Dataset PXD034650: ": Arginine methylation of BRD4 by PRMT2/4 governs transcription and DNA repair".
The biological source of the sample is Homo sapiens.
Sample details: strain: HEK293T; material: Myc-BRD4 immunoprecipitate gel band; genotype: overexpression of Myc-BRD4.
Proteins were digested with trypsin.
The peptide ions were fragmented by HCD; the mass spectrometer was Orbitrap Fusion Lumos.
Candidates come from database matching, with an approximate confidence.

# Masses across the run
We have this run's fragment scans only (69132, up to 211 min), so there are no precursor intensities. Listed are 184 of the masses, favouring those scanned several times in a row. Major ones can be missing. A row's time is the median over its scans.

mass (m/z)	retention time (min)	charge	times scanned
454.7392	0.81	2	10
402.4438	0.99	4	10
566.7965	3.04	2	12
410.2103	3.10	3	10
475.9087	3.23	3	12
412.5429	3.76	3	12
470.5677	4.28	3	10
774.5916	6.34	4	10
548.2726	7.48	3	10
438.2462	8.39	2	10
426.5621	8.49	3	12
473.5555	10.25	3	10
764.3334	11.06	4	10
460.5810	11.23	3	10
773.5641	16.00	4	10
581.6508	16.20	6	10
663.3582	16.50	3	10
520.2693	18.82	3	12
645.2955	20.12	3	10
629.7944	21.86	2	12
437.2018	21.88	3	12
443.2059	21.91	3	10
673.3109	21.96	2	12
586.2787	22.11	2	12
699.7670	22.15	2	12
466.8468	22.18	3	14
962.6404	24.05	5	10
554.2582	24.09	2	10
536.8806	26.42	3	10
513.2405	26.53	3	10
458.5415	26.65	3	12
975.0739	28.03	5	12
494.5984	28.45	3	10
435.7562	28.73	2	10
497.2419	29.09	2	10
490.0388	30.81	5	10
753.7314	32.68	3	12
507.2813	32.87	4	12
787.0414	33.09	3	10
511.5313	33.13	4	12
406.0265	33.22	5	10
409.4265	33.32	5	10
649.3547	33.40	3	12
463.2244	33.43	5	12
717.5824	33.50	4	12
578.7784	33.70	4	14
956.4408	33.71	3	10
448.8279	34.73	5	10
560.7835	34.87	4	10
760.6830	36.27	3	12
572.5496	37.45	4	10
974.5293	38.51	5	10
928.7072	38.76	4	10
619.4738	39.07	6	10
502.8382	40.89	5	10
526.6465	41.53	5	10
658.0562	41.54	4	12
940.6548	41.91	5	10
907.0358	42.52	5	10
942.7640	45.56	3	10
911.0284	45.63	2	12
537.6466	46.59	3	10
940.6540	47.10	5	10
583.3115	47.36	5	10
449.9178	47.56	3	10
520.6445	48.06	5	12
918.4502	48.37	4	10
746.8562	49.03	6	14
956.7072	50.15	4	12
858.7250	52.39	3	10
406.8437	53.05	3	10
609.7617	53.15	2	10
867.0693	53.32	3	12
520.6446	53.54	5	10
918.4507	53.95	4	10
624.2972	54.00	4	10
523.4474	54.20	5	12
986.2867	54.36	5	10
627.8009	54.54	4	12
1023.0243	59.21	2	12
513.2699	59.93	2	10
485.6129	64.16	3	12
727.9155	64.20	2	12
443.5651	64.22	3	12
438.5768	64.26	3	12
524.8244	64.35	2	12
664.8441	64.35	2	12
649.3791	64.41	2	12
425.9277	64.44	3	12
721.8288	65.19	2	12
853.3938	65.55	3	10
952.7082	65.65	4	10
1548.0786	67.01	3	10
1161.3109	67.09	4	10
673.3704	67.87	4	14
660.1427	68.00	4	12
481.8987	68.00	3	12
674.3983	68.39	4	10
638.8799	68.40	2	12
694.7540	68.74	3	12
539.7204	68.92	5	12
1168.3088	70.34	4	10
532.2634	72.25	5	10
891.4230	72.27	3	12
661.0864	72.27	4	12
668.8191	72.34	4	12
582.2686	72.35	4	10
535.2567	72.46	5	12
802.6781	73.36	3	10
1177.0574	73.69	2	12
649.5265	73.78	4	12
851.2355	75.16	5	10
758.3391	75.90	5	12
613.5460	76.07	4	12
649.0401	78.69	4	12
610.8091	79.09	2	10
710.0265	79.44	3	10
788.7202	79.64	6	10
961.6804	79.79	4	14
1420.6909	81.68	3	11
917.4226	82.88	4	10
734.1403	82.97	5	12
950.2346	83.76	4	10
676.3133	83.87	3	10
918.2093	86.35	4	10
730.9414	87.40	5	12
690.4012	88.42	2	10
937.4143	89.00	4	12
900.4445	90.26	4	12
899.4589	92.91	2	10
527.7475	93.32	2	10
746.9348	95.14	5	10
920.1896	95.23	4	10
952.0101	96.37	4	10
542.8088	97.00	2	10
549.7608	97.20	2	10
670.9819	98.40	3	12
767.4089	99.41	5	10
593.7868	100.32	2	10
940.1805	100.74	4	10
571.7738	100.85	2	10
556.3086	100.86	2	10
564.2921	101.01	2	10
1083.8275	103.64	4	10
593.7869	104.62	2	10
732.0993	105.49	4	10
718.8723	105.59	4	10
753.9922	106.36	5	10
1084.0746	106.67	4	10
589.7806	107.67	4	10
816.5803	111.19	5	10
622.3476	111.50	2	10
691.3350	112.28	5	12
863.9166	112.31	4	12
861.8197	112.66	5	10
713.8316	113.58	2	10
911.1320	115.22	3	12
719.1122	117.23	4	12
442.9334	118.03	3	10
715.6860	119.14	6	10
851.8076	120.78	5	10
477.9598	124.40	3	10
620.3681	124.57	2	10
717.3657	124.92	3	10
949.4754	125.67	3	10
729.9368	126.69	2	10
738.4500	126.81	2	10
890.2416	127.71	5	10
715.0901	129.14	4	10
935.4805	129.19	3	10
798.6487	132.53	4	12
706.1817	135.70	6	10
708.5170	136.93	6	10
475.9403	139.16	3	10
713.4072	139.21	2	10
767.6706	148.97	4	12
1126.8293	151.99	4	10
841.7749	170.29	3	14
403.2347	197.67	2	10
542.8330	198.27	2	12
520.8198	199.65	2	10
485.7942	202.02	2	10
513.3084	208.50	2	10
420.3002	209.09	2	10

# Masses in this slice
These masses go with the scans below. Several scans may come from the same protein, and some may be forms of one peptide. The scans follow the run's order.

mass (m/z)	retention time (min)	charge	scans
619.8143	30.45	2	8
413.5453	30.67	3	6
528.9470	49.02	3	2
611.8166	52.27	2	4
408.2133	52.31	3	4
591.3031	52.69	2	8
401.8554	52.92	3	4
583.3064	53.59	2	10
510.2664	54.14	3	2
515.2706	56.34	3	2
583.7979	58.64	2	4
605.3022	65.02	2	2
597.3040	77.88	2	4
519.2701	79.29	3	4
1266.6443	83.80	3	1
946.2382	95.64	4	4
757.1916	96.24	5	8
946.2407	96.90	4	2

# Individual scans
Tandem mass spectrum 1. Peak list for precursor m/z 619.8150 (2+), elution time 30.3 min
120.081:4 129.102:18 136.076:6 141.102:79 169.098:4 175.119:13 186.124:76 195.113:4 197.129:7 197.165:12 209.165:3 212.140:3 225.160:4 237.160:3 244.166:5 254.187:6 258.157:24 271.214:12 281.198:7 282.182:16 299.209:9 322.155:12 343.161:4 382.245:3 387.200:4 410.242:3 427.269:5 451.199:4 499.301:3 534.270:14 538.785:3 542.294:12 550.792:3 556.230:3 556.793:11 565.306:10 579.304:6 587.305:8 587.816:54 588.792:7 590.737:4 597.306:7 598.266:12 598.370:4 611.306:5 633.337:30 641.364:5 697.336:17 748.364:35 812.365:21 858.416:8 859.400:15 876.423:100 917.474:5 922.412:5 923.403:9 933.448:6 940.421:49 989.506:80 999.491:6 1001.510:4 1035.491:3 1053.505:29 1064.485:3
Fragment assignments: 175.119 y1, 322.155 y2, 451.199 y3, 598.266 y4, 697.336 y5, 812.365 y6, 940.421 y7, 1053.505 y8, 299.209 b2, 427.269 b3, 542.294 b4, 641.364 b5, 917.474 b7, 258.157 y2-64, 387.200 y3-64, 534.270 y4-64, 633.337 y5-64, 748.364 y6-64, 876.423 y7-64, 922.412 y7-18, 923.403 y7-17, 989.506 y8-64, 1035.491 y8-18, 281.198 b2-18, 282.182 b2-17, 410.242 b3-17, 271.214 a2, 587.816 prec-64^2+, 611.306 prec-17^2+, 343.161 int(QDV), 120.081 F immonium
Possible sequences: {"K[Carbamidomethyl]LQDVFEM[Oxidation]R": "65%", "[Carbamidomethyl]-KLQDVFEM[Oxidation]R": "25%"}
The fragments leave the site open.

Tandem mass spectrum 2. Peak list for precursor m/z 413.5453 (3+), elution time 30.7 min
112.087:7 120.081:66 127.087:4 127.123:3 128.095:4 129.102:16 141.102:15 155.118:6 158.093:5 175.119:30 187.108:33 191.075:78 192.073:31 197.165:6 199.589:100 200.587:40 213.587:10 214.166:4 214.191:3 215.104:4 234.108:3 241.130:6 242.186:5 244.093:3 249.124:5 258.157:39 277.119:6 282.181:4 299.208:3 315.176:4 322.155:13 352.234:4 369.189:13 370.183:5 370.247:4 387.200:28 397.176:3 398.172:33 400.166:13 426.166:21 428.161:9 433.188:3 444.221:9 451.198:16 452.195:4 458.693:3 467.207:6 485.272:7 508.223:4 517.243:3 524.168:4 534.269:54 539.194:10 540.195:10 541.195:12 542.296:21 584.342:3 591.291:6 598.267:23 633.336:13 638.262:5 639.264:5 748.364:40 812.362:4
Fragment assignments: 175.119 y1, 322.155 y2, 451.198 y3, 598.267 y4, 242.186 b2, 370.247 b3, 542.296 b4, 158.093 y1-17, 258.157 y2-64, 387.200 y3-64, 433.188 y3-18, 534.269 y4-64, 633.336 y5-64, 352.234 b3-18, 214.191 a2, 112.087 R-17 immonium, 120.081 F immonium
Possible sequences: {"KLQD[Carbamidomethyl]VFEM[Oxidation]R": "50%", "K[Carbamidomethyl]LQDVFEM[Oxidation]R": "5%", "other": "45%"}
The fragments leave the site open.

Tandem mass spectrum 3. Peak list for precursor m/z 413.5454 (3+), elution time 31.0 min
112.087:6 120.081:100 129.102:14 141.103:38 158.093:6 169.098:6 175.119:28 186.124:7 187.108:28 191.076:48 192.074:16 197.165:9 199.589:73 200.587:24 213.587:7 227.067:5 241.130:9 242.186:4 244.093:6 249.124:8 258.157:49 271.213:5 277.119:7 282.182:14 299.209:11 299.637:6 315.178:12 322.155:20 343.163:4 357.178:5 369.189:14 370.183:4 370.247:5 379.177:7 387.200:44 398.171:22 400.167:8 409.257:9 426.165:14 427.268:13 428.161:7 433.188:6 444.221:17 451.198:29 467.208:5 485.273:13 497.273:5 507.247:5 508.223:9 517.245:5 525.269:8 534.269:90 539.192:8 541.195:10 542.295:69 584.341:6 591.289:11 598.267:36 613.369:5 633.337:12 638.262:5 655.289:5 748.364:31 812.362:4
Fragment assignments: 175.119 y1, 322.155 y2, 451.198 y3, 598.267 y4, 299.637 y4^2+, 812.362 y6, 186.124 b1, 299.209 b2, 427.268 b3, 542.295 b4, 158.093 y1-17, 258.157 y2-64, 387.200 y3-64, 433.188 y3-18, 534.269 y4-64, 633.337 y5-64, 748.364 y6-64, 398.171 y6-17^2+, 282.182 b2-17, 141.103 b2-18^2+, 409.257 b3-18, 525.269 b4-17, 271.213 a2, 343.163 int(QDV), 357.178 int(LQD), 112.087 R-17 immonium, 120.081 F immonium
Possible sequences: {"[Carbamidomethyl]-KLQDVFEM[Oxidation]R": "60%", "K[Carbamidomethyl]LQDVFEM[Oxidation]R": "30%"}
The fragments leave the site open.

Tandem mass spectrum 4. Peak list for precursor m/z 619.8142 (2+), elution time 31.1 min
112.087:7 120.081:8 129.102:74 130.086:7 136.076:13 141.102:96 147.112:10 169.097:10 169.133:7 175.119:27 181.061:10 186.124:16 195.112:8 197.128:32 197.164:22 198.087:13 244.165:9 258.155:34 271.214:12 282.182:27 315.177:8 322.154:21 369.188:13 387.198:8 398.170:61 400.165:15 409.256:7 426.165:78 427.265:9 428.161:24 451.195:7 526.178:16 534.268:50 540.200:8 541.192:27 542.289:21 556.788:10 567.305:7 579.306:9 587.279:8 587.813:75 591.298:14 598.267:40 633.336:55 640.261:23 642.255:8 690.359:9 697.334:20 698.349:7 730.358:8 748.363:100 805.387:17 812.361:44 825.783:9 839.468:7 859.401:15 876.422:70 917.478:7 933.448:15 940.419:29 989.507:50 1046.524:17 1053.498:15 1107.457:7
Fragment assignments: 175.119 y1, 322.154 y2, 451.195 y3, 598.267 y4, 697.334 y5, 812.361 y6, 940.419 y7, 1053.498 y8, 427.265 b3, 542.289 b4, 917.478 b7, 258.155 y2-64, 387.198 y3-64, 534.268 y4-64, 633.336 y5-64, 748.363 y6-64, 398.170 y6-17^2+, 876.422 y7-64, 989.507 y8-64, 282.182 b2-17, 409.256 b3-18, 271.214 a2, 587.813 prec-64^2+, 112.087 R-17 immonium, 120.081 F immonium
Possible sequences: {"K[Carbamidomethyl]LQDVFEM[Oxidation]R": "55%", "[Carbamidomethyl]-KLQDVFEM[Oxidation]R": "35%"}
The fragments leave the site open.

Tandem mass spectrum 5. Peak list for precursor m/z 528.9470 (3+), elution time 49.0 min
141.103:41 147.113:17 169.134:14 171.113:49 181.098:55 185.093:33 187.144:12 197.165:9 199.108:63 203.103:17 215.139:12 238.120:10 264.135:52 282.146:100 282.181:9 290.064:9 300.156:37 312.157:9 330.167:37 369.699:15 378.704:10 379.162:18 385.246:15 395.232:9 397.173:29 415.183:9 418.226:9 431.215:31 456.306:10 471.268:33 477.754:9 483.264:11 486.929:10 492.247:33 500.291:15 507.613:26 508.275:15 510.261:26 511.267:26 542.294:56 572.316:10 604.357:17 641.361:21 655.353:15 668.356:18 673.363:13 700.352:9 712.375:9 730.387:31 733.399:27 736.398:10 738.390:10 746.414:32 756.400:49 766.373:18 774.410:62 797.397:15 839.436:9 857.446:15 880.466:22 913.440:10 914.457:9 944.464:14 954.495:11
Fragment assignments: 147.113 y1, 668.356 y5, 797.397 y6, 944.464 y7, 700.352 y11^2+, 542.294 b4, 641.361 b5, 604.357 y5-64, 733.399 y6-64, 880.466 y7-64, 282.181 b2-17, 141.103 b2-18^2+, 507.613 prec-64^3+
Possible sequences: {"K[Carbamidomethyl]LQDVFEM[Oxidation]RFAK": "25%", "[Carbamidomethyl]-KLQDVFEM[Oxidation]RFAK": "10%", "other": "65%"}
The fragments leave the site open.

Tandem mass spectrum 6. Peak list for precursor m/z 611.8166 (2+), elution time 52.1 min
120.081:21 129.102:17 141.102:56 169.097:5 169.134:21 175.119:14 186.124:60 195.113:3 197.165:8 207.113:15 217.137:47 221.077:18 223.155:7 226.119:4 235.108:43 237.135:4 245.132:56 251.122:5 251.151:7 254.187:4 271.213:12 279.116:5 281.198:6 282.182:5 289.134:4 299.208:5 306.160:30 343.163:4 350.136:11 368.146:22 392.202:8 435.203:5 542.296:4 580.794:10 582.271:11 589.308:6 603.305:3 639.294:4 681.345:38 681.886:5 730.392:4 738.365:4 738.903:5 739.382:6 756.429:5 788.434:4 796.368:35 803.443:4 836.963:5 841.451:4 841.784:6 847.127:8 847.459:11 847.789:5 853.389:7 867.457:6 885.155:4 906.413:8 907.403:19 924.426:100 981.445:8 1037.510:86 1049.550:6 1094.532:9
Fragment assignments: 175.119 y1, 306.160 y2, 435.203 y3, 582.271 y4, 681.345 y5, 796.368 y6, 924.426 y7, 1037.510 y8, 299.208 b2, 542.296 b4, 788.434 b6, 289.134 y2-17, 906.413 y7-18, 907.403 y7-17, 281.198 b2-18, 282.182 b2-17, 271.213 a2, 603.305 prec-17^2+, 343.163 int(QDV), 120.081 F immonium
Possible sequences: {"K[Carbamidomethyl]LQDVFEMR": "75%", "[Carbamidomethyl]-KLQDVFEMR": "15%"}
The fragments leave the site open.

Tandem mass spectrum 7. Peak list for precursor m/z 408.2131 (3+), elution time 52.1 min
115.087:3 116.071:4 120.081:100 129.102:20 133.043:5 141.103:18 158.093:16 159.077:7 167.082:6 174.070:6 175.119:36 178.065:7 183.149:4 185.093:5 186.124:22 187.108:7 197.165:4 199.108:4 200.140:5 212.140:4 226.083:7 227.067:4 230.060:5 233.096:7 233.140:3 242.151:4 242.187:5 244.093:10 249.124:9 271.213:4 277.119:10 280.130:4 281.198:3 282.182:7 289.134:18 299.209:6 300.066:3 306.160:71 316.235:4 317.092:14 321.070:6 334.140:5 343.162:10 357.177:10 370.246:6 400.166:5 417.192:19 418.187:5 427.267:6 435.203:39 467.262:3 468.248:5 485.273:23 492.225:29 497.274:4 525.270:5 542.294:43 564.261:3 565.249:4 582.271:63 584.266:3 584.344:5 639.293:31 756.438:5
Fragment assignments: 175.119 y1, 306.160 y2, 435.203 y3, 582.271 y4, 186.124 b1, 299.209 b2, 427.267 b3, 542.294 b4, 158.093 y1-17, 289.134 y2-17, 417.192 y3-18, 564.261 y4-18, 565.249 y4-17, 281.198 b2-18, 282.182 b2-17, 141.103 b2-18^2+, 525.270 b4-17, 271.213 a2, 242.151 int(LQ), 244.093 int(QD), 249.124 int(FE-28), 277.119 int(FE), 343.162 int(QDV), 357.177 int(LQD), 120.081 F immonium
Possible sequences: {"[Carbamidomethyl]-KLQDVFEMR": "55%", "K[Carbamidomethyl]LQDVFEMR": "15%", "other": "30%"}
The fragments leave the site open.

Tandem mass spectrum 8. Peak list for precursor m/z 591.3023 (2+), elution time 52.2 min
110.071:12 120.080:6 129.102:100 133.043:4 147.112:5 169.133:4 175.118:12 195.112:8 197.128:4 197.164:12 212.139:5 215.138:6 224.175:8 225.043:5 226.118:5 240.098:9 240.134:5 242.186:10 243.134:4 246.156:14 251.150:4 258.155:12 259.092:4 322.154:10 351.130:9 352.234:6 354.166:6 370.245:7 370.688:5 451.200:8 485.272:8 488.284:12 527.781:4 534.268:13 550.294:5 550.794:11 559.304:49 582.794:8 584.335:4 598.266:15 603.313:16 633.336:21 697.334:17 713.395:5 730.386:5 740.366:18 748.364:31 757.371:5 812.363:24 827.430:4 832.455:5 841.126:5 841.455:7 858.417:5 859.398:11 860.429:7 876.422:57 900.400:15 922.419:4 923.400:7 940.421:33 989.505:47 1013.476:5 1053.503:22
Fragment assignments: 175.118 y1, 322.154 y2, 451.200 y3, 598.266 y4, 697.334 y5, 812.363 y6, 940.421 y7, 1053.503 y8, 242.186 b2, 370.245 b3, 485.272 b4, 584.335 b5, 258.155 y2-64, 534.268 y4-64, 633.336 y5-64, 748.364 y6-64, 876.422 y7-64, 923.400 y7-17, 989.505 y8-64, 224.175 b2-18, 352.234 b3-18, 713.395 b6-18, 559.304 prec-64^2+, 582.794 prec-17^2+, 120.080 F immonium
Possible sequences: {"KLQDVFEM[Oxidation]R": "99%"}

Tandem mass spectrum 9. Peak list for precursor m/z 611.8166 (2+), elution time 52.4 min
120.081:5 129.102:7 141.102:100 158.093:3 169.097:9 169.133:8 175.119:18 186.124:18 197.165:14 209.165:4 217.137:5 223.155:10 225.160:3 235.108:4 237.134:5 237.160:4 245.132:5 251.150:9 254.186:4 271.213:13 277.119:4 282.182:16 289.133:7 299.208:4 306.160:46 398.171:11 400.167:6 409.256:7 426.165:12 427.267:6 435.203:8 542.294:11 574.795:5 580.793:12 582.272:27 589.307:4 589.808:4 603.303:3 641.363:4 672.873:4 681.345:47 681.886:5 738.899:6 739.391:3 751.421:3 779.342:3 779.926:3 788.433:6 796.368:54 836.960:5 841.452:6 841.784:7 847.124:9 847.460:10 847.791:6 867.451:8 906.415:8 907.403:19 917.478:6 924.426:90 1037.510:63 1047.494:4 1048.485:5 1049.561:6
Fragment assignments: 175.119 y1, 306.160 y2, 435.203 y3, 582.272 y4, 681.345 y5, 796.368 y6, 924.426 y7, 1037.510 y8, 186.124 b1, 299.208 b2, 427.267 b3, 542.294 b4, 641.363 b5, 788.433 b6, 917.478 b7, 158.093 y1-17, 289.133 y2-17, 779.342 y6-17, 906.415 y7-18, 907.403 y7-17, 282.182 b2-17, 409.256 b3-18, 271.213 a2, 603.303 prec-17^2+, 277.119 int(FE), 120.081 F immonium
Possible sequences: {"[Carbamidomethyl]-KLQDVFEMR": "60%", "K[Carbamidomethyl]LQDVFEMR": "30%"}
The fragments leave the site open.

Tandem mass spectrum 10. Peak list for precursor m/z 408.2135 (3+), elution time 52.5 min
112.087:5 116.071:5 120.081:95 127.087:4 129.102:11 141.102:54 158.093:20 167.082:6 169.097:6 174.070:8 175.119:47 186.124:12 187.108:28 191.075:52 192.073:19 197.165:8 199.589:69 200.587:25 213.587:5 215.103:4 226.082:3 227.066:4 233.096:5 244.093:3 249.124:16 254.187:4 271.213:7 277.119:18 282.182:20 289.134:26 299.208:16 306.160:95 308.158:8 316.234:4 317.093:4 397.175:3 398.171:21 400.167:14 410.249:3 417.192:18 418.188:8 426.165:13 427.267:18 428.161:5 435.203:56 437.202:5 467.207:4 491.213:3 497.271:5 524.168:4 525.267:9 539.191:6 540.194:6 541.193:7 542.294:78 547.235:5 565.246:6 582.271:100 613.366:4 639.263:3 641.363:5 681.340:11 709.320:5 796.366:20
Fragment assignments: 175.119 y1, 306.160 y2, 435.203 y3, 582.271 y4, 681.340 y5, 796.366 y6, 186.124 b1, 299.208 b2, 427.267 b3, 542.294 b4, 641.363 b5, 158.093 y1-17, 289.134 y2-17, 417.192 y3-18, 565.246 y4-17, 282.182 b2-17, 141.102 b2-18^2+, 525.267 b4-17, 271.213 a2, 613.366 a5, 187.108 int(DV-28), 215.103 int(DV), 244.093 int(QD), 249.124 int(FE-28), 277.119 int(FE), 491.213 int(DVFE), 112.087 R-17 immonium, 120.081 F immonium
Possible sequences: {"[Carbamidomethyl]-KLQDVFEMR": "65%", "K[Carbamidomethyl]LQDVFEMR": "20%"}
The fragments leave the site open.

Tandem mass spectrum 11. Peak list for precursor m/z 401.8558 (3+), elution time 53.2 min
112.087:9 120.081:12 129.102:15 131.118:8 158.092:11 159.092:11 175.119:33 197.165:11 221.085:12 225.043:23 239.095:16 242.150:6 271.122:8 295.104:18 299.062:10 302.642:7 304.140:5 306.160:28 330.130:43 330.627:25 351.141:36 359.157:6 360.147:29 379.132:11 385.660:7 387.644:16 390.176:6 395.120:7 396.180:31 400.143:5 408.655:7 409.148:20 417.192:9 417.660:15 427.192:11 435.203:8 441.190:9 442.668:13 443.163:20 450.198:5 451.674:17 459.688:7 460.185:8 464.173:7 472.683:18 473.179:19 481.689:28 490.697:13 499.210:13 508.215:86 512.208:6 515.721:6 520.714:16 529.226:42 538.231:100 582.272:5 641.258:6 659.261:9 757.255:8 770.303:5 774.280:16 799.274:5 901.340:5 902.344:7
Fragment assignments: 175.119 y1, 306.160 y2, 435.203 y3, 582.272 y4, 417.660 y6^2+, 481.689 y7^2+, 538.231 y8^2+, 359.157 y8^3+, 158.092 y1-17, 417.192 y3-18, 408.655 y6-18^2+, 409.148 y6-17^2+, 472.683 y7-18^2+, 473.179 y7-17^2+, 529.226 y8-18^2+, 302.642 b5-18^2+, 441.190 b7-17^2+, 396.180 prec-17^3+, 112.087 R-17 immonium, 120.081 F immonium
Possible sequences: {"KLQDVFEMR with a calcium ion in place of two protons (+37.947 Da); the site is not settled": "90%"}

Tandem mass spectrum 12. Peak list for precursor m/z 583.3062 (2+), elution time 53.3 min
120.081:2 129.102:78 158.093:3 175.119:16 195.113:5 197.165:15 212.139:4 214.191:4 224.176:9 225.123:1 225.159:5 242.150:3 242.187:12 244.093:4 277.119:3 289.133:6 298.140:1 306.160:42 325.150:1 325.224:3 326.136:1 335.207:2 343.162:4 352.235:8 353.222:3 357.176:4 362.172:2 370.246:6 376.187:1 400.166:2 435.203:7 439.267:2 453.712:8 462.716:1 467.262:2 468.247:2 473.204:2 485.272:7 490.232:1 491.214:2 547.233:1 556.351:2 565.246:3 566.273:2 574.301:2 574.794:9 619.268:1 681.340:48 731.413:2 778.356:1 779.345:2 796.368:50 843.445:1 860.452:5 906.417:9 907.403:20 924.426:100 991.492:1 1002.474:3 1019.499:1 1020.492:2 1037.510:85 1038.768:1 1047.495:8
Against scan 8, the neutral mass is about 15.99 Da lighter. Shared peaks include that scan's b2, b3, b4 and y1. Shifted by that mass: that scan's y2 to 306.160, y3 to 435.203, y5 to 681.340, y6 to 796.368, y7 to 924.426.
Fragment assignments: 175.119 y1, 306.160 y2, 435.203 y3, 681.340 y5, 796.368 y6, 924.426 y7, 462.716 y7^2+, 1037.510 y8, 242.187 b2, 370.246 b3, 485.272 b4, 731.413 b6, 860.452 b7, 991.492 b8, 158.093 y1-17, 289.133 y2-17, 565.246 y4-17, 778.356 y6-18, 779.345 y6-17, 906.417 y7-18, 907.403 y7-17, 453.712 y7-18^2+, 1019.499 y8-18, 1020.492 y8-17, 224.176 b2-18, 225.159 b2-17, 352.235 b3-18, 353.222 b3-17, 467.262 b4-18, 468.247 b4-17, 214.191 a2, 574.301 prec-18^2+, 574.794 prec-17^2+, 242.150 int(LQ), 244.093 int(QD), 277.119 int(FE), 343.162 int(QDV), 357.176 int(LQD), 362.172 int(DVF), 376.187 int(VFE), 490.232 int(QDVF), 491.214 int(DVFE), 120.081 F immonium
Possible sequences: {"KLQDVFEMR": "99%"}

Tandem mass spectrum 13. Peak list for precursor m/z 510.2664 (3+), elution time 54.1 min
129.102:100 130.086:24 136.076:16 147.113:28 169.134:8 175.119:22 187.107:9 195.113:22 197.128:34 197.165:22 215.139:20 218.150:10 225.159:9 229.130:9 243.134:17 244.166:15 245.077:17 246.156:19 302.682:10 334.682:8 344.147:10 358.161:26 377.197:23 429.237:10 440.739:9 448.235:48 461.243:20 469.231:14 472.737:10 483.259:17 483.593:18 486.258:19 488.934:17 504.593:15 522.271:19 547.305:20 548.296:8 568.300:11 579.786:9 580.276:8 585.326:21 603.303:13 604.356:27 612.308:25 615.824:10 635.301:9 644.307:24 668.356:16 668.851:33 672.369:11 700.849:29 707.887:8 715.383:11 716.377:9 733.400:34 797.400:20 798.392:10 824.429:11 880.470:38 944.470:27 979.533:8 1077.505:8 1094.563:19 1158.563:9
Fragment assignments: 147.113 y1, 218.150 y2, 668.356 y5, 334.682 y5^2+, 797.400 y6, 944.470 y7, 472.737 y7^2+, 522.271 y8^2+, 1158.563 y9, 579.786 y9^2+, 644.307 y10^2+, 700.849 y11^2+, 486.258 b4, 585.326 b5, 129.102 y1-18, 130.086 y1-17, 604.356 y5-64, 302.682 y5-64^2+, 733.400 y6-64, 880.470 y7-64, 440.739 y7-64^2+, 979.533 y8-64, 1094.563 y9-64, 612.308 y10-64^2+, 635.301 y10-18^2+, 668.851 y11-64^2+, 225.159 b2-17, 469.231 b4-17, 568.300 b5-17, 488.934 prec-64^3+, 504.593 prec-17^3+, 344.147 int(Q[Deamidated]DV), 358.161 int(LQ[Deamidated]D)
Possible sequences: {"KLQ[Deamidated]DVFEM[Oxidation]RFAK": "99%"}

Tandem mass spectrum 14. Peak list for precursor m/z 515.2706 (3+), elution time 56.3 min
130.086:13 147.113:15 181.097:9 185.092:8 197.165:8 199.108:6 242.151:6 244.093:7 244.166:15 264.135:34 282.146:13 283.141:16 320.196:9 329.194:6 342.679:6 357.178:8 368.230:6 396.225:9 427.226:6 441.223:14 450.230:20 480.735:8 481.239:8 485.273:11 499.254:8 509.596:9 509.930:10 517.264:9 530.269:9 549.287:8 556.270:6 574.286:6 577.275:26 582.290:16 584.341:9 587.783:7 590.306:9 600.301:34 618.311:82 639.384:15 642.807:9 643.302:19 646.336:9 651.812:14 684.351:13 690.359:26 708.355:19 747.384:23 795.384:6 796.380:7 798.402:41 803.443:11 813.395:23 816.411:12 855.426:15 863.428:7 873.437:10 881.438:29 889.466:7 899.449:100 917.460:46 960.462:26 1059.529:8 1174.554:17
Compared with scan 12, the neutral mass is about 378.19 Da heavier. Recurring here: that scan's b4. Shifted by that mass, divided by the ion's charge: scan 12's y2 to 684.351 (y5 here), y3 to 813.395 (y6 here), y5 to 1059.529 (y8 here), y6 to 1174.554 (y9 here), y7^2+ to 651.812 (y10^2+ here).
Fragment assignments: 147.113 y1, 684.351 y5, 342.679 y5^2+, 813.395 y6, 960.462 y7, 480.735 y7^2+, 1059.529 y8, 530.269 y8^2+, 1174.554 y9, 587.783 y9^2+, 651.812 y10^2+, 708.355 y11^2+, 485.273 b4, 584.341 b5, 130.086 y1-17, 795.384 y6-18, 642.807 y10-18^2+, 643.302 y10-17^2+, 509.596 prec-17^3+, 357.178 int(LQD), 481.239 y7^2+ M+1, 509.930 prec-17^3+ M+1
Possible sequences: {"KLQDVFEM[Dioxidation]RFAK": "80%", "other": "20%"}

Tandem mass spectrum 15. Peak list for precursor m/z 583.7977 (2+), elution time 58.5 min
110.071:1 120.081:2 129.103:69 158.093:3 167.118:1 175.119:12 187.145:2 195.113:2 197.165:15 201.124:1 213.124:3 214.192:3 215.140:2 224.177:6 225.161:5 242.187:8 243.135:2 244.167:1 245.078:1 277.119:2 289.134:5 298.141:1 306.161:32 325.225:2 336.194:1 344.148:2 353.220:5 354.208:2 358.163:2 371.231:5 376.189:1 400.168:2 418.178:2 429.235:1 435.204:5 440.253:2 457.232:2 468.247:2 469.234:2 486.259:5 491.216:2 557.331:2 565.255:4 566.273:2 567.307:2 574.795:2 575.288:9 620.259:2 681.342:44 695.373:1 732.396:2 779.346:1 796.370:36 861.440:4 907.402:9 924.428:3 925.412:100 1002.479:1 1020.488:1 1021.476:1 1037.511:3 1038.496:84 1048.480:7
Against scan 12, the neutral mass is about 0.98 Da heavier. The peaks in common include scan 12's b2, y1, y2, y3, y5 and y6. Moved by the same mass: that scan's b3 to 371.231, b4 to 486.259, b6 to 732.396, b7 to 861.440, y7 to 925.412.
Fragment assignments: 175.119 y1, 306.161 y2, 435.204 y3, 681.342 y5, 796.370 y6, 925.412 y7, 1038.496 y8, 242.187 b2, 371.231 b3, 486.259 b4, 732.396 b6, 861.440 b7, 158.093 y1-17, 289.134 y2-17, 418.178 y3-17, 779.346 y6-17, 907.402 y7-18, 1020.488 y8-18, 1021.476 y8-17, 224.177 b2-18, 225.161 b2-17, 353.220 b3-18, 354.208 b3-17, 468.247 b4-18, 469.234 b4-17, 214.192 a2, 574.795 prec-18^2+, 575.288 prec-17^2+, 215.140 int(LQ[Deamidated]-28), 243.135 int(LQ[Deamidated]), 245.078 int(Q[Deamidated]D), 277.119 int(FE), 344.148 int(Q[Deamidated]DV), 358.163 int(LQ[Deamidated]D), 376.189 int(VFE), 457.232 int(LQ[Deamidated]DV), 491.216 int(Q[Deamidated]DVF), 120.081 F immonium
Possible sequences: {"KLQ[Deamidated]DVFEMR": "99%"}

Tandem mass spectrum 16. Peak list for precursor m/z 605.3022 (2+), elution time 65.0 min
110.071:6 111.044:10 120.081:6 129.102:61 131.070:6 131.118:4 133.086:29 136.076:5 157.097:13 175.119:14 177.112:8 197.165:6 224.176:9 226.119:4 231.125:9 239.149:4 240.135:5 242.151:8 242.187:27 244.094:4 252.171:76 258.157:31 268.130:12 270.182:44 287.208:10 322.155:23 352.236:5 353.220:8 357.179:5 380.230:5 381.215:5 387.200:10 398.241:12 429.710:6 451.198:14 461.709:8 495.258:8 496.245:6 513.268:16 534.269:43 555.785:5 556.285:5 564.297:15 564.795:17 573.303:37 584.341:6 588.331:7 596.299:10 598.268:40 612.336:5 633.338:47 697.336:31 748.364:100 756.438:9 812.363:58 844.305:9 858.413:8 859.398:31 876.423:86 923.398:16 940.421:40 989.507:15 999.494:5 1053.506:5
Relative to scan 8, this peptide measures about 28.00 Da heavier. Recurring here: scan 8's y1, y2, y3, y4, y5, y6, y7 and y8. Shifted by that mass: scan 8's b2 to 270.182, b3 to 398.241, b4 to 513.268, b5 to 612.336.
Fragment assignments: 175.119 y1, 322.155 y2, 451.198 y3, 598.268 y4, 697.336 y5, 812.363 y6, 940.421 y7, 1053.506 y8, 157.097 b1, 270.182 b2, 398.241 b3, 513.268 b4, 612.336 b5, 258.157 y2-64, 387.200 y3-64, 534.269 y4-64, 633.338 y5-64, 748.364 y6-64, 876.423 y7-64, 923.398 y7-17, 461.709 y7-18^2+, 989.507 y8-64, 252.171 b2-18, 380.230 b3-18, 381.215 b3-17, 495.258 b4-18, 496.245 b4-17, 129.102 a1, 242.187 a2, 584.341 a5, 573.303 prec-64^2+, 596.299 prec-18^2+, 242.151 int(LQ), 244.094 int(QD), 357.179 int(LQD), 120.081 F immonium
Possible sequences: {"[Formyl]-KLQDVFEM[Oxidation]R": "80%", "K[Formyl]LQDVFEM[Oxidation]R": "10%"}
The fragments leave the site open.

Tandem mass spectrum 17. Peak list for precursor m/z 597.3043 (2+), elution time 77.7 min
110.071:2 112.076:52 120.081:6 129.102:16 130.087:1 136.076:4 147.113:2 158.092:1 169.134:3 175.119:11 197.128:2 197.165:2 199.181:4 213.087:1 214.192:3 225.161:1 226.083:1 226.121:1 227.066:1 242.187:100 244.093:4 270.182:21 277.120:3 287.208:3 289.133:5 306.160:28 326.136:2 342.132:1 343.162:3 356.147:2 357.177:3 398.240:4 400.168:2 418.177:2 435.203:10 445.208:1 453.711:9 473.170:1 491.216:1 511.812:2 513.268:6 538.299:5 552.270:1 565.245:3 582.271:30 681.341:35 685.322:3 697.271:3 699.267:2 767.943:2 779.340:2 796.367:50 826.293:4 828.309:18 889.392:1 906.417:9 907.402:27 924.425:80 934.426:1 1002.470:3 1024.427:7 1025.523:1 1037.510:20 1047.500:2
Against scan 12, the neutral mass is about 28.00 Da heavier. The peaks in common include scan 12's y1, y2, y3, y5, y6, y7 and y8. Shifted by that mass: scan 12's b2 to 270.182, b3 to 398.240, b4 to 513.268.
Fragment assignments: 175.119 y1, 306.160 y2, 435.203 y3, 582.271 y4, 681.341 y5, 796.367 y6, 924.425 y7, 1037.510 y8, 270.182 b2, 398.240 b3, 513.268 b4, 158.092 y1-17, 289.133 y2-17, 418.177 y3-17, 565.245 y4-17, 779.340 y6-17, 906.417 y7-18, 907.402 y7-17, 453.711 y7-18^2+, 1002.470 b8-17, 129.102 a1, 242.187 a2, 244.093 int(QD), 277.120 int(FE), 343.162 int(QDV), 357.177 int(LQD), 491.216 int(DVFE), 120.081 F immonium
Possible sequences: {"K[Formyl]LQDVFEMR": "85%", "other": "15%"}

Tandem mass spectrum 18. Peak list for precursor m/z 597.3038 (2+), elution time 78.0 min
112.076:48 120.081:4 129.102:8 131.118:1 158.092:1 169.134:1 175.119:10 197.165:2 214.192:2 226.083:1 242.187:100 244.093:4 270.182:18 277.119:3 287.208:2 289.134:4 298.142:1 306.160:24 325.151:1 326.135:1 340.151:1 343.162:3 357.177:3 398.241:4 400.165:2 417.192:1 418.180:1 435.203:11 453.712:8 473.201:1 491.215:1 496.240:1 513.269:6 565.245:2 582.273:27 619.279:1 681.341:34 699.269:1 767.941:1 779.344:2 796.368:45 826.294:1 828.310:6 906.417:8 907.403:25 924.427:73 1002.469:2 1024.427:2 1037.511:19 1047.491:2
Same precursor as scan 17 and at about the same time. Shared peaks include scan 17's y1, y2, y3, y4, y5, y6, y7 and y8.
Fragment assignments: 175.119 y1, 306.160 y2, 435.203 y3, 582.273 y4, 681.341 y5, 796.368 y6, 924.427 y7, 1037.511 y8, 270.182 b2, 398.241 b3, 513.269 b4, 158.092 y1-17, 289.134 y2-17, 417.192 y3-18, 418.180 y3-17, 565.245 y4-17, 779.344 y6-17, 906.417 y7-18, 907.403 y7-17, 453.712 y7-18^2+, 496.240 b4-17, 1002.469 b8-17, 129.102 a1, 242.187 a2, 244.093 int(QD), 277.119 int(FE), 343.162 int(QDV), 357.177 int(LQD), 491.215 int(DVFE), 120.081 F immonium
Possible sequences: {"K[Formyl]LQDVFEMR": "75%", "[Formyl]-KLQDVFEMR": "15%"}
The fragments leave the site open.

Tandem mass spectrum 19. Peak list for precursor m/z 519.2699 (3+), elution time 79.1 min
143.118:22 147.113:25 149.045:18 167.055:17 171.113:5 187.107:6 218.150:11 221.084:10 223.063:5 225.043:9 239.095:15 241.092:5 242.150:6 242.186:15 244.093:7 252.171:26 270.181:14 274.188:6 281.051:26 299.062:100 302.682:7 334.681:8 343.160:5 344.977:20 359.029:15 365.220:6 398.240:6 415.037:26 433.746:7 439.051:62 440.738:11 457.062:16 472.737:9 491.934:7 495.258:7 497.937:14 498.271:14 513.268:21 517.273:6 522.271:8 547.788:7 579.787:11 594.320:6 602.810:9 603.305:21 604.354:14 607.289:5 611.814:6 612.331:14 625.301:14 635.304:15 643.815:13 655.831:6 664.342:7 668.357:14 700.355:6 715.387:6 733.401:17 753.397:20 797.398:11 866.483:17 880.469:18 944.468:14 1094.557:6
Relative to scan 13, this peptide measures about 27.01 Da heavier. Shared peaks include scan 13's y2, y5, y5^2+, y6, y7, y7^2+, y8^2+ and y9^2+. Shifted by that mass: scan 13's b4 to 513.268, b5 to 612.331.
Fragment assignments: 147.113 y1, 218.150 y2, 365.220 y3, 668.357 y5, 334.681 y5^2+, 797.398 y6, 944.468 y7, 472.737 y7^2+, 522.271 y8^2+, 579.787 y9^2+, 643.815 y10^2+, 700.355 y11^2+, 270.181 b2, 398.240 b3, 513.268 b4, 612.331 b5, 604.354 y5-64, 302.682 y5-64^2+, 733.401 y6-64, 880.469 y7-64, 440.738 y7-64^2+, 1094.557 y9-64, 547.788 y9-64^2+, 611.814 y10-64^2+, 635.304 y10-17^2+, 252.171 b2-18, 495.258 b4-18, 594.320 b5-18, 242.186 a2, 497.937 prec-64^3+, 343.160 int(QDV), 498.271 prec-64^3+ M+1
Possible sequences: {"[Formyl]-KLQDVFEM[Oxidation]RFAK": "75%", "K[Formyl]LQDVFEM[Oxidation]RFAK": "15%"}
The fragments leave the site open.

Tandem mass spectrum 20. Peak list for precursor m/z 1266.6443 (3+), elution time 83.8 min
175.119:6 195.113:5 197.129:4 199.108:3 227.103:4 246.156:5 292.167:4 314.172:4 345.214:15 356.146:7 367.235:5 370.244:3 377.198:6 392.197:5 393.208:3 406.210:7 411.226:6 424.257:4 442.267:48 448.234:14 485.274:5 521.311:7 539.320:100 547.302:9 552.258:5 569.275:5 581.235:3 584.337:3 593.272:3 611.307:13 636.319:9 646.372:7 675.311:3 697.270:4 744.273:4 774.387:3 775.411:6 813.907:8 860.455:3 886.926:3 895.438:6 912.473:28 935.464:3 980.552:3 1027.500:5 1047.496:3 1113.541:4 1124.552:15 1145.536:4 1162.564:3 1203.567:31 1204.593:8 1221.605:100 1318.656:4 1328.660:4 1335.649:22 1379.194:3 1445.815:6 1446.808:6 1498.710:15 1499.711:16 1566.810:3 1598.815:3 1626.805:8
Relative to scan 8, the neutral mass is about 2616.32 Da heavier. Shared peaks include scan 8's b3, b4 and b5.
Fragment assignments: 345.214 y3, 442.267 y4, 539.320 y5, 980.552 y10, 1445.815 y15, 370.244 b3, 485.274 b4, 584.337 b5, 860.455 b7, 424.257 y4-18, 521.311 y5-18, 1598.815 y29-18^2+, 292.167 int(PPP), 356.146 int(EPE), 367.235 int(PVVA), 697.270 int(PDEPEE), 1446.808 y15 M+1
Possible sequences: {"KLQDVFEM[Oxidation]RFAKM[Oxidation]PDEPEEPVVAVSSPAVPPPTK": "90%"}

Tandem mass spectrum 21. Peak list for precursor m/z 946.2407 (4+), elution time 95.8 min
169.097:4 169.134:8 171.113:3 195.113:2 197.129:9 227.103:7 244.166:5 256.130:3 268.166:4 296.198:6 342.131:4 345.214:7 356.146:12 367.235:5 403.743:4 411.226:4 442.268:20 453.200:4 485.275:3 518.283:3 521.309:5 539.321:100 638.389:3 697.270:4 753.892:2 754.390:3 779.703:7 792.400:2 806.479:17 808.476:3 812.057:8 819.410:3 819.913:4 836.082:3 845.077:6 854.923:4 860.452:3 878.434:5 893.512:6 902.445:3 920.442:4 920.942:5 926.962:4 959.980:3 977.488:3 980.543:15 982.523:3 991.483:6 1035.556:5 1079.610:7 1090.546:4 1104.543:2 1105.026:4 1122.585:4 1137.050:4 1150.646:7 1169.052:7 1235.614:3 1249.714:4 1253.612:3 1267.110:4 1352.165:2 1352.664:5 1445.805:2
Compared with scan 20, this peptide measures about 15.98 Da lighter. The peaks in common include that scan's b4, b7, y3, y4, y5 and y10.
Fragment assignments: 345.214 y3, 442.268 y4, 539.321 y5, 638.389 y6, 806.479 y8, 403.743 y8^2+, 893.512 y9, 980.543 y10, 1079.610 y11, 1150.646 y12, 1249.714 y13, 485.275 b4, 860.452 b7, 926.962 b15^2+, 991.483 b16^2+, 1169.052 b19^2+, 779.703 b19^3+, 812.057 b20^3+, 1267.110 b21^2+, 845.077 b21^3+, 1352.165 b23^2+, 521.309 y5-18, 169.097 int(PA), 169.134 int(PV-28), 171.113 int(VA), 195.113 int(PP), 197.129 int(PV), 227.103 int(EP), 256.130 int(SPA), 268.166 int(PAV), 296.198 int(PVV), 342.131 int(PDE), 356.146 int(EPE), 367.235 int(PVVA), 453.200 int(PEEP), 697.270 int(PDEPEE), 1352.664 b23^2+ M+1
Possible sequences: {"KLQDVFEM[Oxidation]RFAKMPDEPEEPVVAVSSPAVPPPTK": "80%", "KLQDVFEMRFAKM[Oxidation]PDEPEEPVVAVSSPAVPPPTK": "15%"}
The fragments leave the site open.

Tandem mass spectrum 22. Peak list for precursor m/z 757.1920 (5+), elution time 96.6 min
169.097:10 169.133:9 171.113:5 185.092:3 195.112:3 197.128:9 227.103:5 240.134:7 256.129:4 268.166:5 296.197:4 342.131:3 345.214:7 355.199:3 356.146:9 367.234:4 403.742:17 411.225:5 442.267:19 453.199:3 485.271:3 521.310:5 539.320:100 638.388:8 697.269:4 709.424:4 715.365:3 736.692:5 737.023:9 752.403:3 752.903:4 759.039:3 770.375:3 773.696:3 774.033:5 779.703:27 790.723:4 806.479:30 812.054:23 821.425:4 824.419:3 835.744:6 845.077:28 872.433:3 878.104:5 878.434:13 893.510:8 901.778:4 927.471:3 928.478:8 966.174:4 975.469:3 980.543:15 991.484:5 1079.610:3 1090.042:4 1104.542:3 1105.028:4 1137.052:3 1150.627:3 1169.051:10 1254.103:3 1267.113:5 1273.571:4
Compared with scan 20, this peptide measures about 15.99 Da lighter. Shared peaks include that scan's b4, y3, y4, y5 and y10.
Fragment assignments: 345.214 y3, 442.267 y4, 539.320 y5, 638.388 y6, 709.424 y7, 806.479 y8, 403.742 y8^2+, 893.510 y9, 980.543 y10, 1079.610 y11, 485.271 b4, 991.484 b16^2+, 736.692 b18^3+, 1169.051 b19^2+, 779.703 b19^3+, 812.054 b20^3+, 1267.113 b21^2+, 845.077 b21^3+, 878.104 b22^3+, 901.778 b23^3+, 521.310 y5-18, 169.097 int(PA), 169.133 int(PV-28), 171.113 int(VA), 185.092 int(SP), 195.112 int(PP), 197.128 int(PV), 227.103 int(EP), 256.129 int(SPA), 268.166 int(PAV), 296.197 int(PVV), 342.131 int(PDE), 355.199 int(SPAV), 356.146 int(EPE), 367.234 int(PVVA), 453.199 int(PEEP), 697.269 int(PDEPEE), 737.023 b18^3+ M+1, 878.434 b22^3+ M+1
Possible sequences: {"KLQDVFEM[Oxidation]RFAKMPDEPEEPVVAVSSPAVPPPTK": "75%", "KLQDVFEMRFAKM[Oxidation]PDEPEEPVVAVSSPAVPPPTK": "20%"}
The fragments leave the site open.

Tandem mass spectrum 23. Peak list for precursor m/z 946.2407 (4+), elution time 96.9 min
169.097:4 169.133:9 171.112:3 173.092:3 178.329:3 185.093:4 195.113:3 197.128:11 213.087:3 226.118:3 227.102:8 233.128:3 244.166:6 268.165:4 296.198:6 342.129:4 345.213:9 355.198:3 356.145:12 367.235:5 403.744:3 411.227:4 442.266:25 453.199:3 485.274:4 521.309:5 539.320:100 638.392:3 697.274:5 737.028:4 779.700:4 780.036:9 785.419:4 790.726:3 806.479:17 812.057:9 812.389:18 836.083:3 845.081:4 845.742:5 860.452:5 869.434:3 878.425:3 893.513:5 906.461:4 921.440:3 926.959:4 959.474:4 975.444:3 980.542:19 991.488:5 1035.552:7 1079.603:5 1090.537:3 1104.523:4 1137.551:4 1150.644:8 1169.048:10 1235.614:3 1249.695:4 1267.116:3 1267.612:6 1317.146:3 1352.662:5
Relative to scan 20, this peptide measures about 15.98 Da lighter. Shared peaks include scan 20's b4, b7, y3, y4, y5 and y10.
Fragment assignments: 345.213 y3, 442.266 y4, 539.320 y5, 638.392 y6, 806.479 y8, 403.744 y8^2+, 893.513 y9, 980.542 y10, 1079.603 y11, 1150.644 y12, 1249.695 y13, 485.274 b4, 860.452 b7, 991.488 b8, 869.434 b14^2+, 926.959 b15^2+, 1104.523 b18^2+, 1169.048 b19^2+, 779.700 b19^3+, 812.057 b20^3+, 1267.116 b21^2+, 845.081 b21^3+, 521.309 y5-18, 1235.614 y24-18^2+, 812.389 b13-17^2+, 169.097 int(PA), 169.133 int(PV-28), 171.112 int(VA), 185.093 int(SP), 195.113 int(PP), 197.128 int(PV), 213.087 int(PD), 227.102 int(EP), 268.165 int(PAV), 296.198 int(PVV), 342.129 int(PDE), 355.198 int(SPAV), 356.145 int(EPE), 367.235 int(PVVA), 453.199 int(PEEP), 780.036 b19^3+ M+1, 1267.612 b21^2+ M+1
Possible sequences: {"KLQDVFEMRFAKM[Oxidation]PDEPEEPVVAVSSPAVPPPTK": "55%", "KLQDVFEM[Oxidation]RFAKMPDEPEEPVVAVSSPAVPPPTK": "45%"}
The fragments leave the site open.

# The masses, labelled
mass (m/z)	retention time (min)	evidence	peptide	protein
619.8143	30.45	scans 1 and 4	K[Carbamidomethyl]LQDVFEM[Oxidation]R (site uncertain)	BRD4 (or a close relative)
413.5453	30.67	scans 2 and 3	[Carbamidomethyl]-KLQDVFEM[Oxidation]R (site uncertain)	BRD4 (or a close relative)
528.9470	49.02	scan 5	K[Carbamidomethyl]LQDVFEM[Oxidation]RFAK (only a guess)	BRD4 (or a close relative), if the peptide is right
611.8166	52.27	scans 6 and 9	K[Carbamidomethyl]LQDVFEMR (site uncertain)	BRD4 (or a close relative)
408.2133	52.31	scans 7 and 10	[Carbamidomethyl]-KLQDVFEMR (site uncertain)	BRD4 (or a close relative)
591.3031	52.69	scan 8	KLQDVFEM[Oxidation]R	BRD4 (or a close relative)
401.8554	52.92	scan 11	KLQDVFEMR plus a calcium ion in place of two protons (+37.947 Da), site not determined	BRD4 (or a close relative)
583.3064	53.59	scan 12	KLQDVFEMR	BRD4 (or a close relative)
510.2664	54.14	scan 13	KLQ[Deamidated]DVFEM[Oxidation]RFAK	BRD4 (or a close relative)
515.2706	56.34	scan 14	KLQDVFEM[Dioxidation]RFAK (uncertain)	BRD4 (or a close relative), if the peptide is right
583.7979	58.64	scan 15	KLQ[Deamidated]DVFEMR	BRD4 (or a close relative)
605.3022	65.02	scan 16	[Formyl]-KLQDVFEM[Oxidation]R (site uncertain)	BRD4 (or a close relative)
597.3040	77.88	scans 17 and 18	K[Formyl]LQDVFEMR	BRD4 (or a close relative)
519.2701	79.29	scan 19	[Formyl]-KLQDVFEM[Oxidation]RFAK (site uncertain)	BRD4 (or a close relative)
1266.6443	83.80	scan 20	KLQDVFEM[Oxidation]RFAKM[Oxidation]PDEPEEPVVAVSSPAVPPPTK	BRD4
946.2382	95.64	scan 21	KLQDVFEM[Oxidation]RFAKMPDEPEEPVVAVSSPAVPPPTK (site uncertain)	BRD4
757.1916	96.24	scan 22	KLQDVFEM[Oxidation]RFAKMPDEPEEPVVAVSSPAVPPPTK (site uncertain)	BRD4
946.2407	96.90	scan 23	KLQDVFEMRFAKM[Oxidation]PDEPEEPVVAVSSPAVPPPTK (site uncertain)	BRD4

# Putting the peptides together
- Scans 1, 3, 4, 6, 8, 9, 10, 11, 12, 13, 15, 16, 17, 18, 19, 20, 21, 22 and 23: 3 peptides of Bromodomain-containing protein 4 (BRD4, O60885). These scans cover residues 445-478 of its 1362 residues. 2 of the peptides could also come from a close relative. Scans 2, 5, 7 and 14 may belong here too.